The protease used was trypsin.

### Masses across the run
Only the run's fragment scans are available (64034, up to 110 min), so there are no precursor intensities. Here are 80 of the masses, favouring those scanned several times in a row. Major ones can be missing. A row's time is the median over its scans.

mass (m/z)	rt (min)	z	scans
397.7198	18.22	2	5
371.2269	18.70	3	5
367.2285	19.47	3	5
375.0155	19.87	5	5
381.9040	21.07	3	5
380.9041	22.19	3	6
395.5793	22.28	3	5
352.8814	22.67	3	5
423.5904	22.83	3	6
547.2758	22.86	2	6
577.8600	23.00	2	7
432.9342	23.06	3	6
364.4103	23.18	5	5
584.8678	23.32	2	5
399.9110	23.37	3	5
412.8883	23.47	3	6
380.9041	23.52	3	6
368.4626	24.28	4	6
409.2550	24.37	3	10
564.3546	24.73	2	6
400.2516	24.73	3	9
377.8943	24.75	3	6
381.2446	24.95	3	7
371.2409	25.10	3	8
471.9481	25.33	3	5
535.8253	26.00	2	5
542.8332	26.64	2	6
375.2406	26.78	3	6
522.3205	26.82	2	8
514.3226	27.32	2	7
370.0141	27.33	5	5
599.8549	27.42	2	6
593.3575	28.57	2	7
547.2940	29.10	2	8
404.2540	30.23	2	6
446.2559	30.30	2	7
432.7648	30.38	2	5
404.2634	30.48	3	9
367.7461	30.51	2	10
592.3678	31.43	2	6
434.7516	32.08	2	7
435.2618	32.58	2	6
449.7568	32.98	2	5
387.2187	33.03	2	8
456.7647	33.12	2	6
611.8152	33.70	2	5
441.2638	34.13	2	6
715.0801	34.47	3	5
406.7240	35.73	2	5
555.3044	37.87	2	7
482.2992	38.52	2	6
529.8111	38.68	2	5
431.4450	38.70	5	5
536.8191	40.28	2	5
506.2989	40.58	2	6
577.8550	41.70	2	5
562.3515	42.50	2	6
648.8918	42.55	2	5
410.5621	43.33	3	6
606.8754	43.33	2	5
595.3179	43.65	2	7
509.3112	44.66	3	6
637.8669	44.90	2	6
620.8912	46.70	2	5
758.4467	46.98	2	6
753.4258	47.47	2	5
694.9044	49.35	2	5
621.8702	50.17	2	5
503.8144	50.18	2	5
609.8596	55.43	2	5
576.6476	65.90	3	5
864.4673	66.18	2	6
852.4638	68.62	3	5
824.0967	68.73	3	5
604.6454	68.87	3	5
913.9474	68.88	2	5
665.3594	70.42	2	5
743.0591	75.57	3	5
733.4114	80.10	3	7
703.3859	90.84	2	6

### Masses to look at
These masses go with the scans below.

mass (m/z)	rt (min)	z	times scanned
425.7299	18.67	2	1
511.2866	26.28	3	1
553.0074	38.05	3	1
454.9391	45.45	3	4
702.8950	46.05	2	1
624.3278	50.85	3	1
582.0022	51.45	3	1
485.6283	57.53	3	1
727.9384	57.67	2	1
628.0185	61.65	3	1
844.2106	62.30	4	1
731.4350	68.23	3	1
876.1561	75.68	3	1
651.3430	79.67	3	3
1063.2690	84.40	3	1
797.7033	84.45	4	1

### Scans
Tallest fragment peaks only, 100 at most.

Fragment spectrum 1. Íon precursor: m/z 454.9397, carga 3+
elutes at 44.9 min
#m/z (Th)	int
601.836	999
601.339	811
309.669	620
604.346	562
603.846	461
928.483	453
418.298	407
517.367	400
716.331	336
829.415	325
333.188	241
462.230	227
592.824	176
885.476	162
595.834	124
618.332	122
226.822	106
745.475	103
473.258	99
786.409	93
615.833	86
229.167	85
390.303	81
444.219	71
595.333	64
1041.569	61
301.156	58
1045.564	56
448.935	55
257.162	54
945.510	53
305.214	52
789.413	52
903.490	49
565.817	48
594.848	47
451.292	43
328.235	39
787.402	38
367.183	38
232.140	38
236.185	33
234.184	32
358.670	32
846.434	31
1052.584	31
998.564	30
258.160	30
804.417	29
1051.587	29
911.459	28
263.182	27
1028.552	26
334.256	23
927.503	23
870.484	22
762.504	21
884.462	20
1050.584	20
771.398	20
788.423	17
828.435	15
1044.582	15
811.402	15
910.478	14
Rank 1: [TMTpro]-IVIDRETGR
Posterior probability: 99%
Interpreted peaks: 232.140 -> y2+ | 333.188 -> y3+ | 462.230 -> y4+ | 618.332 -> y5+ | 309.669 -> y5++ | 367.183 -> y6++ | 846.434 -> y7+ | 945.510 -> y8+ | 473.258 -> y8++ | 418.298 -> b1+ | 517.367 -> b2+ | 745.475 -> b4+ | 451.292 -> b5++ | 594.848 -> b8++ | 444.219 -> y4-H2O+ | 301.156 -> y5-NH3++ | 716.331 -> y6-NH3+ | 358.670 -> y6-NH3++ | 828.435 -> y7-H2O+ | 829.415 -> y7-NH3+ | 927.503 -> y8-H2O+ | 928.483 -> y8-NH3+ | 390.303 -> a1+ | 448.935 -> p-H2O+++ | 305.214 -> tag ion

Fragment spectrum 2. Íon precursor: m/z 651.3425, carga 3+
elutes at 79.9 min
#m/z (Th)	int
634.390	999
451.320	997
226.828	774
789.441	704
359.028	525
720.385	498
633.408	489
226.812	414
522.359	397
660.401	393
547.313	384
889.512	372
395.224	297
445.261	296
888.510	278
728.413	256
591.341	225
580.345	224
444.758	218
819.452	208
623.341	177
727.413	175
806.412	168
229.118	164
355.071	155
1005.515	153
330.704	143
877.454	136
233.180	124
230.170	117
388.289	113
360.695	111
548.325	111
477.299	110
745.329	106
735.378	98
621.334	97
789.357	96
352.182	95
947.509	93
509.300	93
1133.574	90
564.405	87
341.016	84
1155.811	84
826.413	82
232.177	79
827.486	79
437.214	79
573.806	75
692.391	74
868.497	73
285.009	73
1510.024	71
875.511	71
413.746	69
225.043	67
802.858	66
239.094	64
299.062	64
Rank 1: [TMTpro]-TANEVQQAANAIFDR
Posterior probability: 99%
Interpreted peaks: 437.214 -> y3+ | 621.334 -> y5+ | 735.378 -> y6+ | 806.412 -> y7+ | 877.454 -> y8+ | 1005.515 -> y9+ | 1133.574 -> y10+ | 477.299 -> b2+ | 591.341 -> b3+ | 720.385 -> b4+ | 819.452 -> b5+ | 947.509 -> b6+ | 692.391 -> a4+

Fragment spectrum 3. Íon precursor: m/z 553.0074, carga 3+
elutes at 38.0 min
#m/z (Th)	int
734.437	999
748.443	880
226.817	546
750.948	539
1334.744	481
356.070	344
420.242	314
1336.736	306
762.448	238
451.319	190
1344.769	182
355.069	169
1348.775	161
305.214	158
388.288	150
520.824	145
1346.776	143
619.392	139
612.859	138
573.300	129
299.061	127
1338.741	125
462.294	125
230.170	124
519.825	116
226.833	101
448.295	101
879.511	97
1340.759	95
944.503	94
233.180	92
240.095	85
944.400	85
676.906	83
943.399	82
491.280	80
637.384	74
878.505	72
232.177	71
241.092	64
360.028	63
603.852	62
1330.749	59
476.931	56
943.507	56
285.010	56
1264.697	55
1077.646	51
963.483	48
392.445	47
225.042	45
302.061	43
Rank 1: [TMTpro]-DAK[TMTpro]PGEK[TMTpro]
Posterior probability: 99%
Interpreted peaks: 451.319 -> y1+ | 637.384 -> y3+ | 734.437 -> y4+ | 619.392 -> y6++ | 420.242 -> b1+ | 491.280 -> b2+ | 462.294 -> b3++ | 1077.646 -> b5+ | 603.852 -> b6++ | 305.214 -> tag ion

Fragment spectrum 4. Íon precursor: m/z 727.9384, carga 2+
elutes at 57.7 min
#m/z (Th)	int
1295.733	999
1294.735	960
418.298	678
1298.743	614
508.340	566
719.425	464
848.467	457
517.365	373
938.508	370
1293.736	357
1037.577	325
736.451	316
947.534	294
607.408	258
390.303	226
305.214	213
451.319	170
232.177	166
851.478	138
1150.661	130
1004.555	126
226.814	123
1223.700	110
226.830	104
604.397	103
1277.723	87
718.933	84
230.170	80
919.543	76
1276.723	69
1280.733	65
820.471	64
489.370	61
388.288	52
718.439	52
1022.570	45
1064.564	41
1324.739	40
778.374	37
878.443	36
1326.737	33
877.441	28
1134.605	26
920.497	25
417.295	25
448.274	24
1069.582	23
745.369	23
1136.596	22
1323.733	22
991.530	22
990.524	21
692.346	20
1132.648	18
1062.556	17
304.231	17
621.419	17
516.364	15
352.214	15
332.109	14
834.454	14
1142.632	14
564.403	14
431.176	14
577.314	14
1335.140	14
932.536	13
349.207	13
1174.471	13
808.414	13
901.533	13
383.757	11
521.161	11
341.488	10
Rank 1: [TMTpro]-LVSDEVGK[TMTpro]
Posterior probability: 99%
Interpreted peaks: 451.319 -> y1+ | 508.340 -> y2+ | 607.408 -> y3+ | 736.451 -> y4+ | 851.478 -> y5+ | 938.508 -> y6+ | 1037.577 -> y7+ | 418.298 -> b1+ | 517.365 -> b2+ | 604.397 -> b3+ | 719.425 -> b4+ | 848.467 -> b5+ | 947.534 -> b6+ | 1004.555 -> b7+ | 718.439 -> y4-H2O+ | 834.454 -> y5-NH3+ | 920.497 -> y6-H2O+ | 390.303 -> a1+ | 489.370 -> a2+ | 820.471 -> a5+ | 919.543 -> a6+ | 718.933 -> p-H2O++ | 332.109 -> SDE internal | 431.176 -> VSDE internal | 305.214 -> tag ion

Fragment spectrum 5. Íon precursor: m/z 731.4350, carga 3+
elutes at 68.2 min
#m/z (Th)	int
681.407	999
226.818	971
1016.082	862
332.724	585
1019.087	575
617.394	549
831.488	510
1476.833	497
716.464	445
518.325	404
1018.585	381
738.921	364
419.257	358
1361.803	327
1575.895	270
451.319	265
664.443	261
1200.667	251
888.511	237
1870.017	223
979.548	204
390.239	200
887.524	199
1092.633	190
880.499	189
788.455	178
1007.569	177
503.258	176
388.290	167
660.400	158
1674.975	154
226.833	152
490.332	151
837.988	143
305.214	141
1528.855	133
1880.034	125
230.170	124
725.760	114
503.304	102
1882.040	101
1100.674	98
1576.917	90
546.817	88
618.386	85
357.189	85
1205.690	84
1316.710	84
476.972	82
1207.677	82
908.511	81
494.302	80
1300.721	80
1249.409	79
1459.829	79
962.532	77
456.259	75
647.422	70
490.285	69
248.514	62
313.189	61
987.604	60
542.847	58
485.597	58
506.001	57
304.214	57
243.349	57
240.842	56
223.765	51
Rank 1: [TMTpro]-NVVVN[Deamidated]GLVLAEDGRK[TMTpro]
Posterior probability: 99%
Interpreted peaks: 451.319 -> y1+ | 304.214 -> y2++ | 664.443 -> y3+ | 332.724 -> y3++ | 390.239 -> y4++ | 908.511 -> y5+ | 979.548 -> y6+ | 1092.633 -> y7+ | 546.817 -> y7++ | 1361.803 -> y10+ | 681.407 -> y10++ | 1476.833 -> y11+ | 738.921 -> y11++ | 1575.895 -> y12+ | 788.455 -> y12++ | 1674.975 -> y13+ | 837.988 -> y13++ | 887.524 -> y14++ | 419.257 -> b1+ | 518.325 -> b2+ | 617.394 -> b3+ | 716.464 -> b4+ | 831.488 -> b5+ | 888.511 -> b6+ | 1528.855 -> b12+ | 647.422 -> y3-NH3+ | 490.332 -> a2+ | 725.760 -> p-NH3+++ | 305.214 -> tag ion

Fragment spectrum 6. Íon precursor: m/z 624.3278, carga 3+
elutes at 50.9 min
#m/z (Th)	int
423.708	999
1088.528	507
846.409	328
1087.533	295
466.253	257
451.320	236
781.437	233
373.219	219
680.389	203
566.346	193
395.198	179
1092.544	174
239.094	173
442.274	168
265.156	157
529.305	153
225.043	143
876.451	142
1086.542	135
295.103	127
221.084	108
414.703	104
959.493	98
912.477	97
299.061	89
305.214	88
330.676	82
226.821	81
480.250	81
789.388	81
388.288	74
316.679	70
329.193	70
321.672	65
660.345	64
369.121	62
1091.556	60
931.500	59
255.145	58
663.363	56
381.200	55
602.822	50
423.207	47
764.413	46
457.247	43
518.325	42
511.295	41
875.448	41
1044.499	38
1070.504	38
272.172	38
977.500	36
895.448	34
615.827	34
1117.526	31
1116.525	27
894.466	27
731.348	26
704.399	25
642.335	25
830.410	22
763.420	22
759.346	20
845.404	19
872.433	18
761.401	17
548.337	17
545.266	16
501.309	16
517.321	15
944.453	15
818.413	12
Rank 1: [TMTpro]-HSMEGIMTNDK[TMTpro]
Posterior probability: 99%
Interpreted peaks: 451.320 -> y1+ | 566.346 -> y2+ | 680.389 -> y3+ | 781.437 -> y4+ | 912.477 -> y5+ | 442.274 -> b1+ | 529.305 -> b2+ | 265.156 -> b2++ | 660.345 -> b3+ | 330.676 -> b3++ | 789.388 -> b4+ | 395.198 -> b4++ | 846.409 -> b5+ | 423.708 -> b5++ | 959.493 -> b6+ | 480.250 -> b6++ | 548.337 -> y2-H2O+ | 663.363 -> y3-NH3+ | 763.420 -> y4-H2O+ | 764.413 -> y4-NH3+ | 894.466 -> y5-H2O+ | 895.448 -> y5-NH3+ | 511.295 -> b2-H2O+ | 642.335 -> b3-H2O+ | 321.672 -> b3-H2O++ | 414.703 -> b5-H2O++ | 501.309 -> a2+ | 818.413 -> a5+ | 931.500 -> a6+ | 305.214 -> tag ion
Likely interfering peptide: [TMTpro]-NVWGDTPR, charge 2, m/z 624.84; its peaks: 272.172 -> y2+ | 373.219 -> y3+ | 518.325 -> b2+ | 545.266 -> y5+ | 704.399 -> b3+ | 731.348 -> y6+ | 830.410 -> y7+ | 876.451 -> b5+ | 977.500 -> b6+

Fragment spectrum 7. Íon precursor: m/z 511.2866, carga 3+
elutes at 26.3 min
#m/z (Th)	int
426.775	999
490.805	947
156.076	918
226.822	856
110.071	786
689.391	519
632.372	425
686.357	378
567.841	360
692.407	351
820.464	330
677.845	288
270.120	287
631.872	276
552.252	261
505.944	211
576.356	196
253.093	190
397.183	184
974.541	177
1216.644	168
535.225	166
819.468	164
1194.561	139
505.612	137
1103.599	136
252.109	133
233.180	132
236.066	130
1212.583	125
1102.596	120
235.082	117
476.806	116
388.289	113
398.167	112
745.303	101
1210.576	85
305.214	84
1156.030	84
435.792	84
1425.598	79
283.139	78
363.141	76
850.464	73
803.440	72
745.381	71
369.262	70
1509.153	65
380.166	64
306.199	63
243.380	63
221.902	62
Rank 1: [TMTpro]-K[TMTpro]DQPGQNH
Posterior probability: 99%
Interpreted peaks: 156.076 -> y1+ | 270.120 -> y2+ | 552.252 -> y5+ | 369.262 -> b1++ | 426.775 -> b2++ | 490.805 -> b3++ | 567.841 -> b5++ | 631.872 -> b6++ | 252.109 -> y2-H2O+ | 253.093 -> y2-NH3+ | 380.166 -> y3-H2O+ | 535.225 -> y5-NH3+ | 505.612 -> p-NH3+++ | 283.139 -> QPG internal | 397.183 -> PGQN internal | 398.167 -> DQPG internal | 110.071 -> immonium H | 305.214 -> tag ion | 505.944 -> p-NH3+++ M+1 | 632.372 -> b6++ M+1

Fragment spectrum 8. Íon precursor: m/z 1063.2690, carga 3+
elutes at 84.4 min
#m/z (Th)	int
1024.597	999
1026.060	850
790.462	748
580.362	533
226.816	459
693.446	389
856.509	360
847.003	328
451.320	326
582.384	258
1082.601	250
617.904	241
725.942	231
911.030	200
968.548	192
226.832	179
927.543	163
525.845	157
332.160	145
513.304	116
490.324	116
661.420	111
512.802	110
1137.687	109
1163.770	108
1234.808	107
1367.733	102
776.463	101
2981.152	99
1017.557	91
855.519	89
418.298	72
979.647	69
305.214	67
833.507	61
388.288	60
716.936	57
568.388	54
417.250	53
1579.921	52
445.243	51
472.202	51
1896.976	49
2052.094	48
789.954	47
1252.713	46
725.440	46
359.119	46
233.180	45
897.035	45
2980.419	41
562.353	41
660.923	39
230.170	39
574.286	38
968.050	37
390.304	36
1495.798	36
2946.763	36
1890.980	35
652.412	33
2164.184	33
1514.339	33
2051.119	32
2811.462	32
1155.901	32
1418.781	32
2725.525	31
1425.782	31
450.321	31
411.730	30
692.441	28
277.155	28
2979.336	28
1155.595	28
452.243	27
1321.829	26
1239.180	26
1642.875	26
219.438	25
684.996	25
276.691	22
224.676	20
Rank 1: [TMTpro]-LK[TMTpro]EALASEELQDDLPAYIEK[TMTpro]
Posterior probability: 99%
Interpreted peaks: 451.320 -> y1+ | 580.362 -> y2+ | 693.446 -> y3+ | 856.509 -> y4+ | 927.543 -> y5+ | 1024.597 -> y6+ | 512.802 -> y6++ | 1137.687 -> y7+ | 1252.713 -> y8+ | 1367.733 -> y9+ | 1495.798 -> y10+ | 418.298 -> b1+ | 979.647 -> b3+ | 490.324 -> b3++ | 525.845 -> b4++ | 1163.770 -> b5+ | 582.384 -> b5++ | 1234.808 -> b6+ | 617.904 -> b6++ | 1321.829 -> b7+ | 661.420 -> b7++ | 725.942 -> b8++ | 1579.921 -> b9+ | 790.462 -> b9++ | 847.003 -> b10++ | 911.030 -> b11++ | 968.548 -> b12++ | 2051.119 -> b13+ | 1026.060 -> b13++ | 2164.184 -> b14+ | 1082.601 -> b14++ | 562.353 -> y2-H2O+ | 652.412 -> b7-H2O++ | 716.936 -> b8-H2O++ | 1017.557 -> b13-NH3++ | 1239.180 -> b17-H2O++ | 390.304 -> a1+ | 277.155 -> YI internal | 332.160 -> PAY internal | 359.119 -> QDD internal | 445.243 -> LPAY internal | 472.202 -> LQDD internal | 574.286 -> PAYIE internal | 305.214 -> tag ion | 513.304 -> y6++ M+1

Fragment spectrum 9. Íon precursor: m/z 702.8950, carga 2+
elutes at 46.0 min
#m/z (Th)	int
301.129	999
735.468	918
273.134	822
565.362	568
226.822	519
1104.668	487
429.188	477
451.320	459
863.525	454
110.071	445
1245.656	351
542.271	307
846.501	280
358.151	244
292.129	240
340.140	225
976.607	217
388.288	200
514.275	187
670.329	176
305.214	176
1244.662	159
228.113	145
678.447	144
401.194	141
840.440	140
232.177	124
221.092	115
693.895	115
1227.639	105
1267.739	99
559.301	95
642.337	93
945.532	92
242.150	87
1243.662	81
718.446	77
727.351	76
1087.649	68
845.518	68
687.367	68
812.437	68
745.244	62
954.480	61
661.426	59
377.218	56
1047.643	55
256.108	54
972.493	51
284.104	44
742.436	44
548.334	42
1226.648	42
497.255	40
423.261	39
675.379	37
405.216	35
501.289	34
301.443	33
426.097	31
Rank 1: HYGALQGLNK[TMTpro]
Posterior probability: 90%
Interpreted peaks: 451.320 -> y1+ | 565.362 -> y2+ | 678.447 -> y3+ | 735.468 -> y4+ | 863.525 -> y5+ | 976.607 -> y6+ | 1047.643 -> y7+ | 1104.668 -> y8+ | 1267.739 -> y9+ | 301.129 -> b2+ | 358.151 -> b3+ | 429.188 -> b4+ | 542.271 -> b5+ | 670.329 -> b6+ | 727.351 -> b7+ | 840.440 -> b8+ | 954.480 -> b9+ | 548.334 -> y2-NH3+ | 661.426 -> y3-NH3+ | 718.446 -> y4-NH3+ | 846.501 -> y5-NH3+ | 1087.649 -> y8-NH3+ | 340.140 -> b3-H2O+ | 273.134 -> a2+ | 401.194 -> a4+ | 514.275 -> a5+ | 642.337 -> a6+ | 812.437 -> a8+ | 693.895 -> p-H2O++ | 221.092 -> YG internal | 242.150 -> LQ internal | 292.129 -> YGA internal | 405.216 -> YGAL internal | 110.071 -> immonium H | 305.214 -> tag ion

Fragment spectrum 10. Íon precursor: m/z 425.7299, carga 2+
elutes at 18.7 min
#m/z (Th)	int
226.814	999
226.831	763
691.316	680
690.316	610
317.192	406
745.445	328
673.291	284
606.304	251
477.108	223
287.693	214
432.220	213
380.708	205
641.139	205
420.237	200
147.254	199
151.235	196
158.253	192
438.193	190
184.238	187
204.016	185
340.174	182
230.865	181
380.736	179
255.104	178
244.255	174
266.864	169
Rank 1: unassigned

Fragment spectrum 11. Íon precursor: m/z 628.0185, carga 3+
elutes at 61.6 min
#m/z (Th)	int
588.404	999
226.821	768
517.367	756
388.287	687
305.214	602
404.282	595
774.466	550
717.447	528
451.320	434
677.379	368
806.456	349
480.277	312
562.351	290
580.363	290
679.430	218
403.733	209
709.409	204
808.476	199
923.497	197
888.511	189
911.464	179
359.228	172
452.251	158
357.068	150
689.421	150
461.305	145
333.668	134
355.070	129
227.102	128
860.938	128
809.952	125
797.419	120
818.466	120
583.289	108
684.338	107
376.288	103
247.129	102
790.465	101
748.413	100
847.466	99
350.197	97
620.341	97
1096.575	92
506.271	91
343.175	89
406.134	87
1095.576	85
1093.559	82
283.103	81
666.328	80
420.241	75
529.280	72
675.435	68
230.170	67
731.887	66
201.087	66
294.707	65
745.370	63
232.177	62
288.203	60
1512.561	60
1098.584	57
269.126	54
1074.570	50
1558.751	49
Rank 1: [TMTpro]-VLAEGNADEK[TMTpro]LD
Posterior probability: 99%
Interpreted peaks: 247.129 -> y2+ | 679.430 -> y3+ | 808.476 -> y4+ | 923.497 -> y5+ | 404.282 -> b1+ | 517.367 -> b2+ | 588.404 -> b3+ | 717.447 -> b4+ | 774.466 -> b5+ | 888.511 -> b6+ | 1074.570 -> b8+ | 818.466 -> b10++ | 790.465 -> y4-H2O+ | 809.952 -> b10-NH3++ | 376.288 -> a1+ | 675.435 -> EK[TMTpro]L internal | 677.379 -> DEK[TMTpro] internal | 748.413 -> ADEK[TMTpro] internal | 305.214 -> tag ion

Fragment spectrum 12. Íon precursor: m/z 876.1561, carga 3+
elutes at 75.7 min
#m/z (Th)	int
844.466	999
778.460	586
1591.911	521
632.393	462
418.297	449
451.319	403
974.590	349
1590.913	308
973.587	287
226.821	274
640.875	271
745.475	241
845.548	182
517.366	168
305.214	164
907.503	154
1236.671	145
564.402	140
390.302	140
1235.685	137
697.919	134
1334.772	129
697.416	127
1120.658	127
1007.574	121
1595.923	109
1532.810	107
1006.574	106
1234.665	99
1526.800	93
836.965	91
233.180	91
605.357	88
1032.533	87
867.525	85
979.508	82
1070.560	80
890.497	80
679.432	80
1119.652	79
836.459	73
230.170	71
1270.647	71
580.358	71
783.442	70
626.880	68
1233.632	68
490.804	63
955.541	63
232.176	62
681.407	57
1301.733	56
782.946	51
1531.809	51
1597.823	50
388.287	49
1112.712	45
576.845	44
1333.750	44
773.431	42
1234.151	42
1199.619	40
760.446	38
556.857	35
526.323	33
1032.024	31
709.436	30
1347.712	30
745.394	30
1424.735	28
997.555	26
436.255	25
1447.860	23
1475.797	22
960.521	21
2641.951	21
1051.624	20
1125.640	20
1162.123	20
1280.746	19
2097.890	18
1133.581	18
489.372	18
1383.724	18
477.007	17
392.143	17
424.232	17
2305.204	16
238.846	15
Rank 1: [TMTpro]-K[TMTpro]NEATGALYDFEDIK[TMTpro]
Posterior probability: 99%
Interpreted peaks: 451.319 -> y1+ | 564.402 -> y2+ | 679.432 -> y3+ | 955.541 -> y5+ | 1070.560 -> y6+ | 1233.632 -> y7+ | 490.804 -> b3++ | 526.323 -> b4++ | 576.845 -> b5++ | 605.357 -> b6++ | 1280.746 -> b7+ | 640.875 -> b7++ | 697.416 -> b8++ | 836.459 -> b10++ | 1032.024 -> b13++ | 305.214 -> tag ion | 697.919 -> b8++ M+1 | 836.965 -> b10++ M+1
Likely interfering peptide: [TMTpro]-LVDIVEPTEK[TMTpro], charge 2, m/z 876.03; its peaks: 517.366 -> b2+ | 580.358 -> y2+ | 632.393 -> b3+ | 681.407 -> y3+ | 745.475 -> b4+ | 778.460 -> y4+ | 907.503 -> y5+ | 973.587 -> b6+ | 1006.574 -> y6+ | 1119.652 -> y7+ | 1333.750 -> y9+

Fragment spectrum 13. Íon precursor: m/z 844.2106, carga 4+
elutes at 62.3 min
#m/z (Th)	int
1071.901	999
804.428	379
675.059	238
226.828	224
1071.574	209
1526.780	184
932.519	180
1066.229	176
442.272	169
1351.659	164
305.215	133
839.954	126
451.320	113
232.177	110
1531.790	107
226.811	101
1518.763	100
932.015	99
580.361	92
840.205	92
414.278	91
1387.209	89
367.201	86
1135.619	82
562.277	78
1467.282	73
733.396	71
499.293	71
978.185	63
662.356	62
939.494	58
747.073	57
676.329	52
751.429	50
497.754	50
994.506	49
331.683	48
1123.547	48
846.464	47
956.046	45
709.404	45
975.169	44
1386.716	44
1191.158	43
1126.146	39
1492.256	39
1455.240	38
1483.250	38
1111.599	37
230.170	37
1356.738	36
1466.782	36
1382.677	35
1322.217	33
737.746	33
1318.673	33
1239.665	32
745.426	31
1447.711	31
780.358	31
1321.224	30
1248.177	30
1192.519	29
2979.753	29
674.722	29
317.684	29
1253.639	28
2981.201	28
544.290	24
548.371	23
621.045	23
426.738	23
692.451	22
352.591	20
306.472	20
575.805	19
Rank 1: [TMTpro]-HGYAFNELDLGK[TMTpro]REPVTEEEK[TMTpro]
Posterior probability: 99%
Interpreted peaks: 451.320 -> y1+ | 580.361 -> y2+ | 709.404 -> y3+ | 939.494 -> y5+ | 1135.619 -> y7+ | 675.059 -> y12+++ | 1126.146 -> y14++ | 1321.224 -> y17++ | 1356.738 -> y18++ | 1466.782 -> y20++ | 978.185 -> y20+++ | 442.272 -> b1+ | 499.293 -> b2+ | 662.356 -> b3+ | 331.683 -> b3++ | 733.396 -> b4+ | 367.201 -> b4++ | 994.506 -> b6+ | 497.754 -> b6++ | 1123.547 -> b7+ | 562.277 -> b7++ | 1351.659 -> b9+ | 676.329 -> b9++ | 747.073 -> b14+++ | 975.169 -> b20+++ | 1447.711 -> b10-NH3+ | 1111.599 -> b14-NH3++ | 414.278 -> a1+ | 839.954 -> p-NH3++++ | 305.215 -> tag ion | 840.205 -> p-NH3++++ M+1 | 1467.282 -> y20++ M+1

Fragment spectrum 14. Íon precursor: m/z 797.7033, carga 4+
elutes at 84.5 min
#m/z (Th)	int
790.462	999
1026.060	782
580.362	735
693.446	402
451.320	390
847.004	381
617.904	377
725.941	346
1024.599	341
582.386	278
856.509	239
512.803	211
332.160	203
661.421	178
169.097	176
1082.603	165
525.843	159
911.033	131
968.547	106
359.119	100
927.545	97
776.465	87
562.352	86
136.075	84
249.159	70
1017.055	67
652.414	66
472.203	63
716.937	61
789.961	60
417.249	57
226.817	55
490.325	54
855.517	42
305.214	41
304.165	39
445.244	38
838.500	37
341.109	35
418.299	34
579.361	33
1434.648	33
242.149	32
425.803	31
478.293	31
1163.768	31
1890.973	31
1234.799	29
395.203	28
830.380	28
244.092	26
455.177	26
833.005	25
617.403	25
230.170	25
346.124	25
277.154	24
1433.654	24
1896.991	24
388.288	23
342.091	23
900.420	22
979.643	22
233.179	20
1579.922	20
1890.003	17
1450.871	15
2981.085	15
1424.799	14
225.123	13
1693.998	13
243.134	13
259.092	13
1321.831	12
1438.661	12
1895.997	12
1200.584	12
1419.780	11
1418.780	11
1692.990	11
Same neutral mass as scan 8, at another charge and at about the same time. Shared peaks include that scan's b14++, y1+, y2+, y3+, y4+, y5+, y6+ and y6++.
Rank 1: [TMTpro]-LK[TMTpro]EALASEELQDDLPAYIEK[TMTpro]
Posterior probability: 99%
Interpreted peaks: 451.320 -> y1+ | 580.362 -> y2+ | 693.446 -> y3+ | 856.509 -> y4+ | 927.545 -> y5+ | 1024.599 -> y6+ | 512.803 -> y6++ | 418.299 -> b1+ | 425.803 -> b2++ | 979.643 -> b3+ | 490.325 -> b3++ | 525.843 -> b4++ | 1163.768 -> b5+ | 582.386 -> b5++ | 1234.799 -> b6+ | 617.904 -> b6++ | 1321.831 -> b7+ | 661.421 -> b7++ | 1450.871 -> b8+ | 725.941 -> b8++ | 1579.922 -> b9+ | 790.462 -> b9++ | 1692.990 -> b10+ | 847.004 -> b10++ | 911.033 -> b11++ | 968.547 -> b12++ | 1026.060 -> b13++ | 1082.603 -> b14++ | 562.352 -> y2-H2O+ | 838.500 -> y4-H2O+ | 652.414 -> b7-H2O++ | 716.937 -> b8-H2O++ | 1017.055 -> b13-H2O++ | 169.097 -> PA internal | 225.123 -> EL-H2O internal | 242.149 -> LQ internal | 243.134 -> EL internal | 244.092 -> QD internal | 249.159 -> YI-CO internal | 259.092 -> EE internal | 277.154 -> YI internal | 332.160 -> PAY internal | 346.124 -> SEE internal | 359.119 -> QDD internal | 445.244 -> LPAY internal | 472.203 -> LQDD internal | 136.075 -> immonium Y | 305.214 -> tag ion | 1693.998 -> b10+ M+1

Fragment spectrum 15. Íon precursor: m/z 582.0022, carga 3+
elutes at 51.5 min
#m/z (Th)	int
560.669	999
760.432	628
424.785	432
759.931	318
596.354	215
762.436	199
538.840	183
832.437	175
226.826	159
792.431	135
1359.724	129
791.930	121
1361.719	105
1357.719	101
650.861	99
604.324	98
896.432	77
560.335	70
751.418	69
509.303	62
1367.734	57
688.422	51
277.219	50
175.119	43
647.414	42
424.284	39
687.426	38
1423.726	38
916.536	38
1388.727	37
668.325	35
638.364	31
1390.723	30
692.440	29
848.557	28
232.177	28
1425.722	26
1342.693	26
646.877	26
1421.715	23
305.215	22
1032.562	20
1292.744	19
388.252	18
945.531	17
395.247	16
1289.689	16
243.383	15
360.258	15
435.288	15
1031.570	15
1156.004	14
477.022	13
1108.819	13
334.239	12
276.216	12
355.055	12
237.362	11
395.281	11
Rank 1: [TMTpro]-M[Oxidation]TDLDLAGK[TMTpro]R
Posterior probability: 98%
Interpreted peaks: 175.119 -> y1+ | 848.557 -> y5+ | 424.785 -> y5++ | 538.840 -> y7++ | 596.354 -> y8++ | 1292.744 -> y9+ | 646.877 -> y9++ | 668.325 -> b3+ | 896.432 -> b5+ | 647.414 -> y3-NH3+ | 638.364 -> y9-NH3++ | 604.324 -> b3-CH4SO+ | 832.437 -> b5-CH4SO+ | 560.669 -> p-CH4SO+++ | 305.215 -> tag ion

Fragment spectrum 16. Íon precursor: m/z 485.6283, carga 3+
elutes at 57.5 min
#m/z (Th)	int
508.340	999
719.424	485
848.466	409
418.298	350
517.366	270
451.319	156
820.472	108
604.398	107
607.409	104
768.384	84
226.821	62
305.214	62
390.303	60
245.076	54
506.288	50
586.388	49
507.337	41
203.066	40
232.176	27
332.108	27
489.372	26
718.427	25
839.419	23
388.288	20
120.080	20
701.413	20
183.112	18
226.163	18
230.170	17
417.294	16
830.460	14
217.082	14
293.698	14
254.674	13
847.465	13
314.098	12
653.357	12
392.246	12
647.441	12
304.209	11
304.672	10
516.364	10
The same neutral mass as scan 4, at another charge and at about the same time. Shared peaks include that scan's b1+, b2+, b3+, b4+, b5+, y1+, y2+ and y3+.
Rank 1: [TMTpro]-LVSDEVGK[TMTpro]
Posterior probability: 99%
Interpreted peaks: 451.319 -> y1+ | 226.163 -> y1++ | 508.340 -> y2+ | 254.674 -> y2++ | 607.409 -> y3+ | 304.209 -> y3++ | 418.298 -> b1+ | 517.366 -> b2+ | 604.398 -> b3+ | 719.424 -> b4+ | 848.466 -> b5+ | 586.388 -> b3-H2O+ | 701.413 -> b4-H2O+ | 830.460 -> b5-H2O+ | 390.303 -> a1+ | 489.372 -> a2+ | 820.472 -> a5+ | 203.066 -> SD internal | 217.082 -> DE-CO internal | 245.076 -> DE internal | 314.098 -> SDE-H2O internal | 332.108 -> SDE internal | 305.214 -> tag ion

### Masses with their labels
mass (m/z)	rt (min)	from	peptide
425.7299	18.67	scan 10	unknown
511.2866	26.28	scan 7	[TMTpro]-K[TMTpro]DQPGQNH
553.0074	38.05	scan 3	[TMTpro]-DAK[TMTpro]PGEK[TMTpro]
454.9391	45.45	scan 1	[TMTpro]-IVIDRETGR
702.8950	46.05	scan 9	HYGALQGLNK[TMTpro]
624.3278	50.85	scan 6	[TMTpro]-HSMEGIMTNDK[TMTpro]
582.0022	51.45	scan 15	[TMTpro]-M[Oxidation]TDLDLAGK[TMTpro]R
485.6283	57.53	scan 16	[TMTpro]-LVSDEVGK[TMTpro]
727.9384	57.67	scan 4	[TMTpro]-LVSDEVGK[TMTpro]
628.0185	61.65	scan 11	[TMTpro]-VLAEGNADEK[TMTpro]LD
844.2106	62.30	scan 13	[TMTpro]-HGYAFNELDLGK[TMTpro]REPVTEEEK[TMTpro]
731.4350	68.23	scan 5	[TMTpro]-NVVVN[Deamidated]GLVLAEDGRK[TMTpro]
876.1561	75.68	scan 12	[TMTpro]-K[TMTpro]NEATGALYDFEDIK[TMTpro]
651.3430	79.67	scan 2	[TMTpro]-TANEVQQAANAIFDR
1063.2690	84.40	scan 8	[TMTpro]-LK[TMTpro]EALASEELQDDLPAYIEK[TMTpro]
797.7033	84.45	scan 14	[TMTpro]-LK[TMTpro]EALASEELQDDLPAYIEK[TMTpro]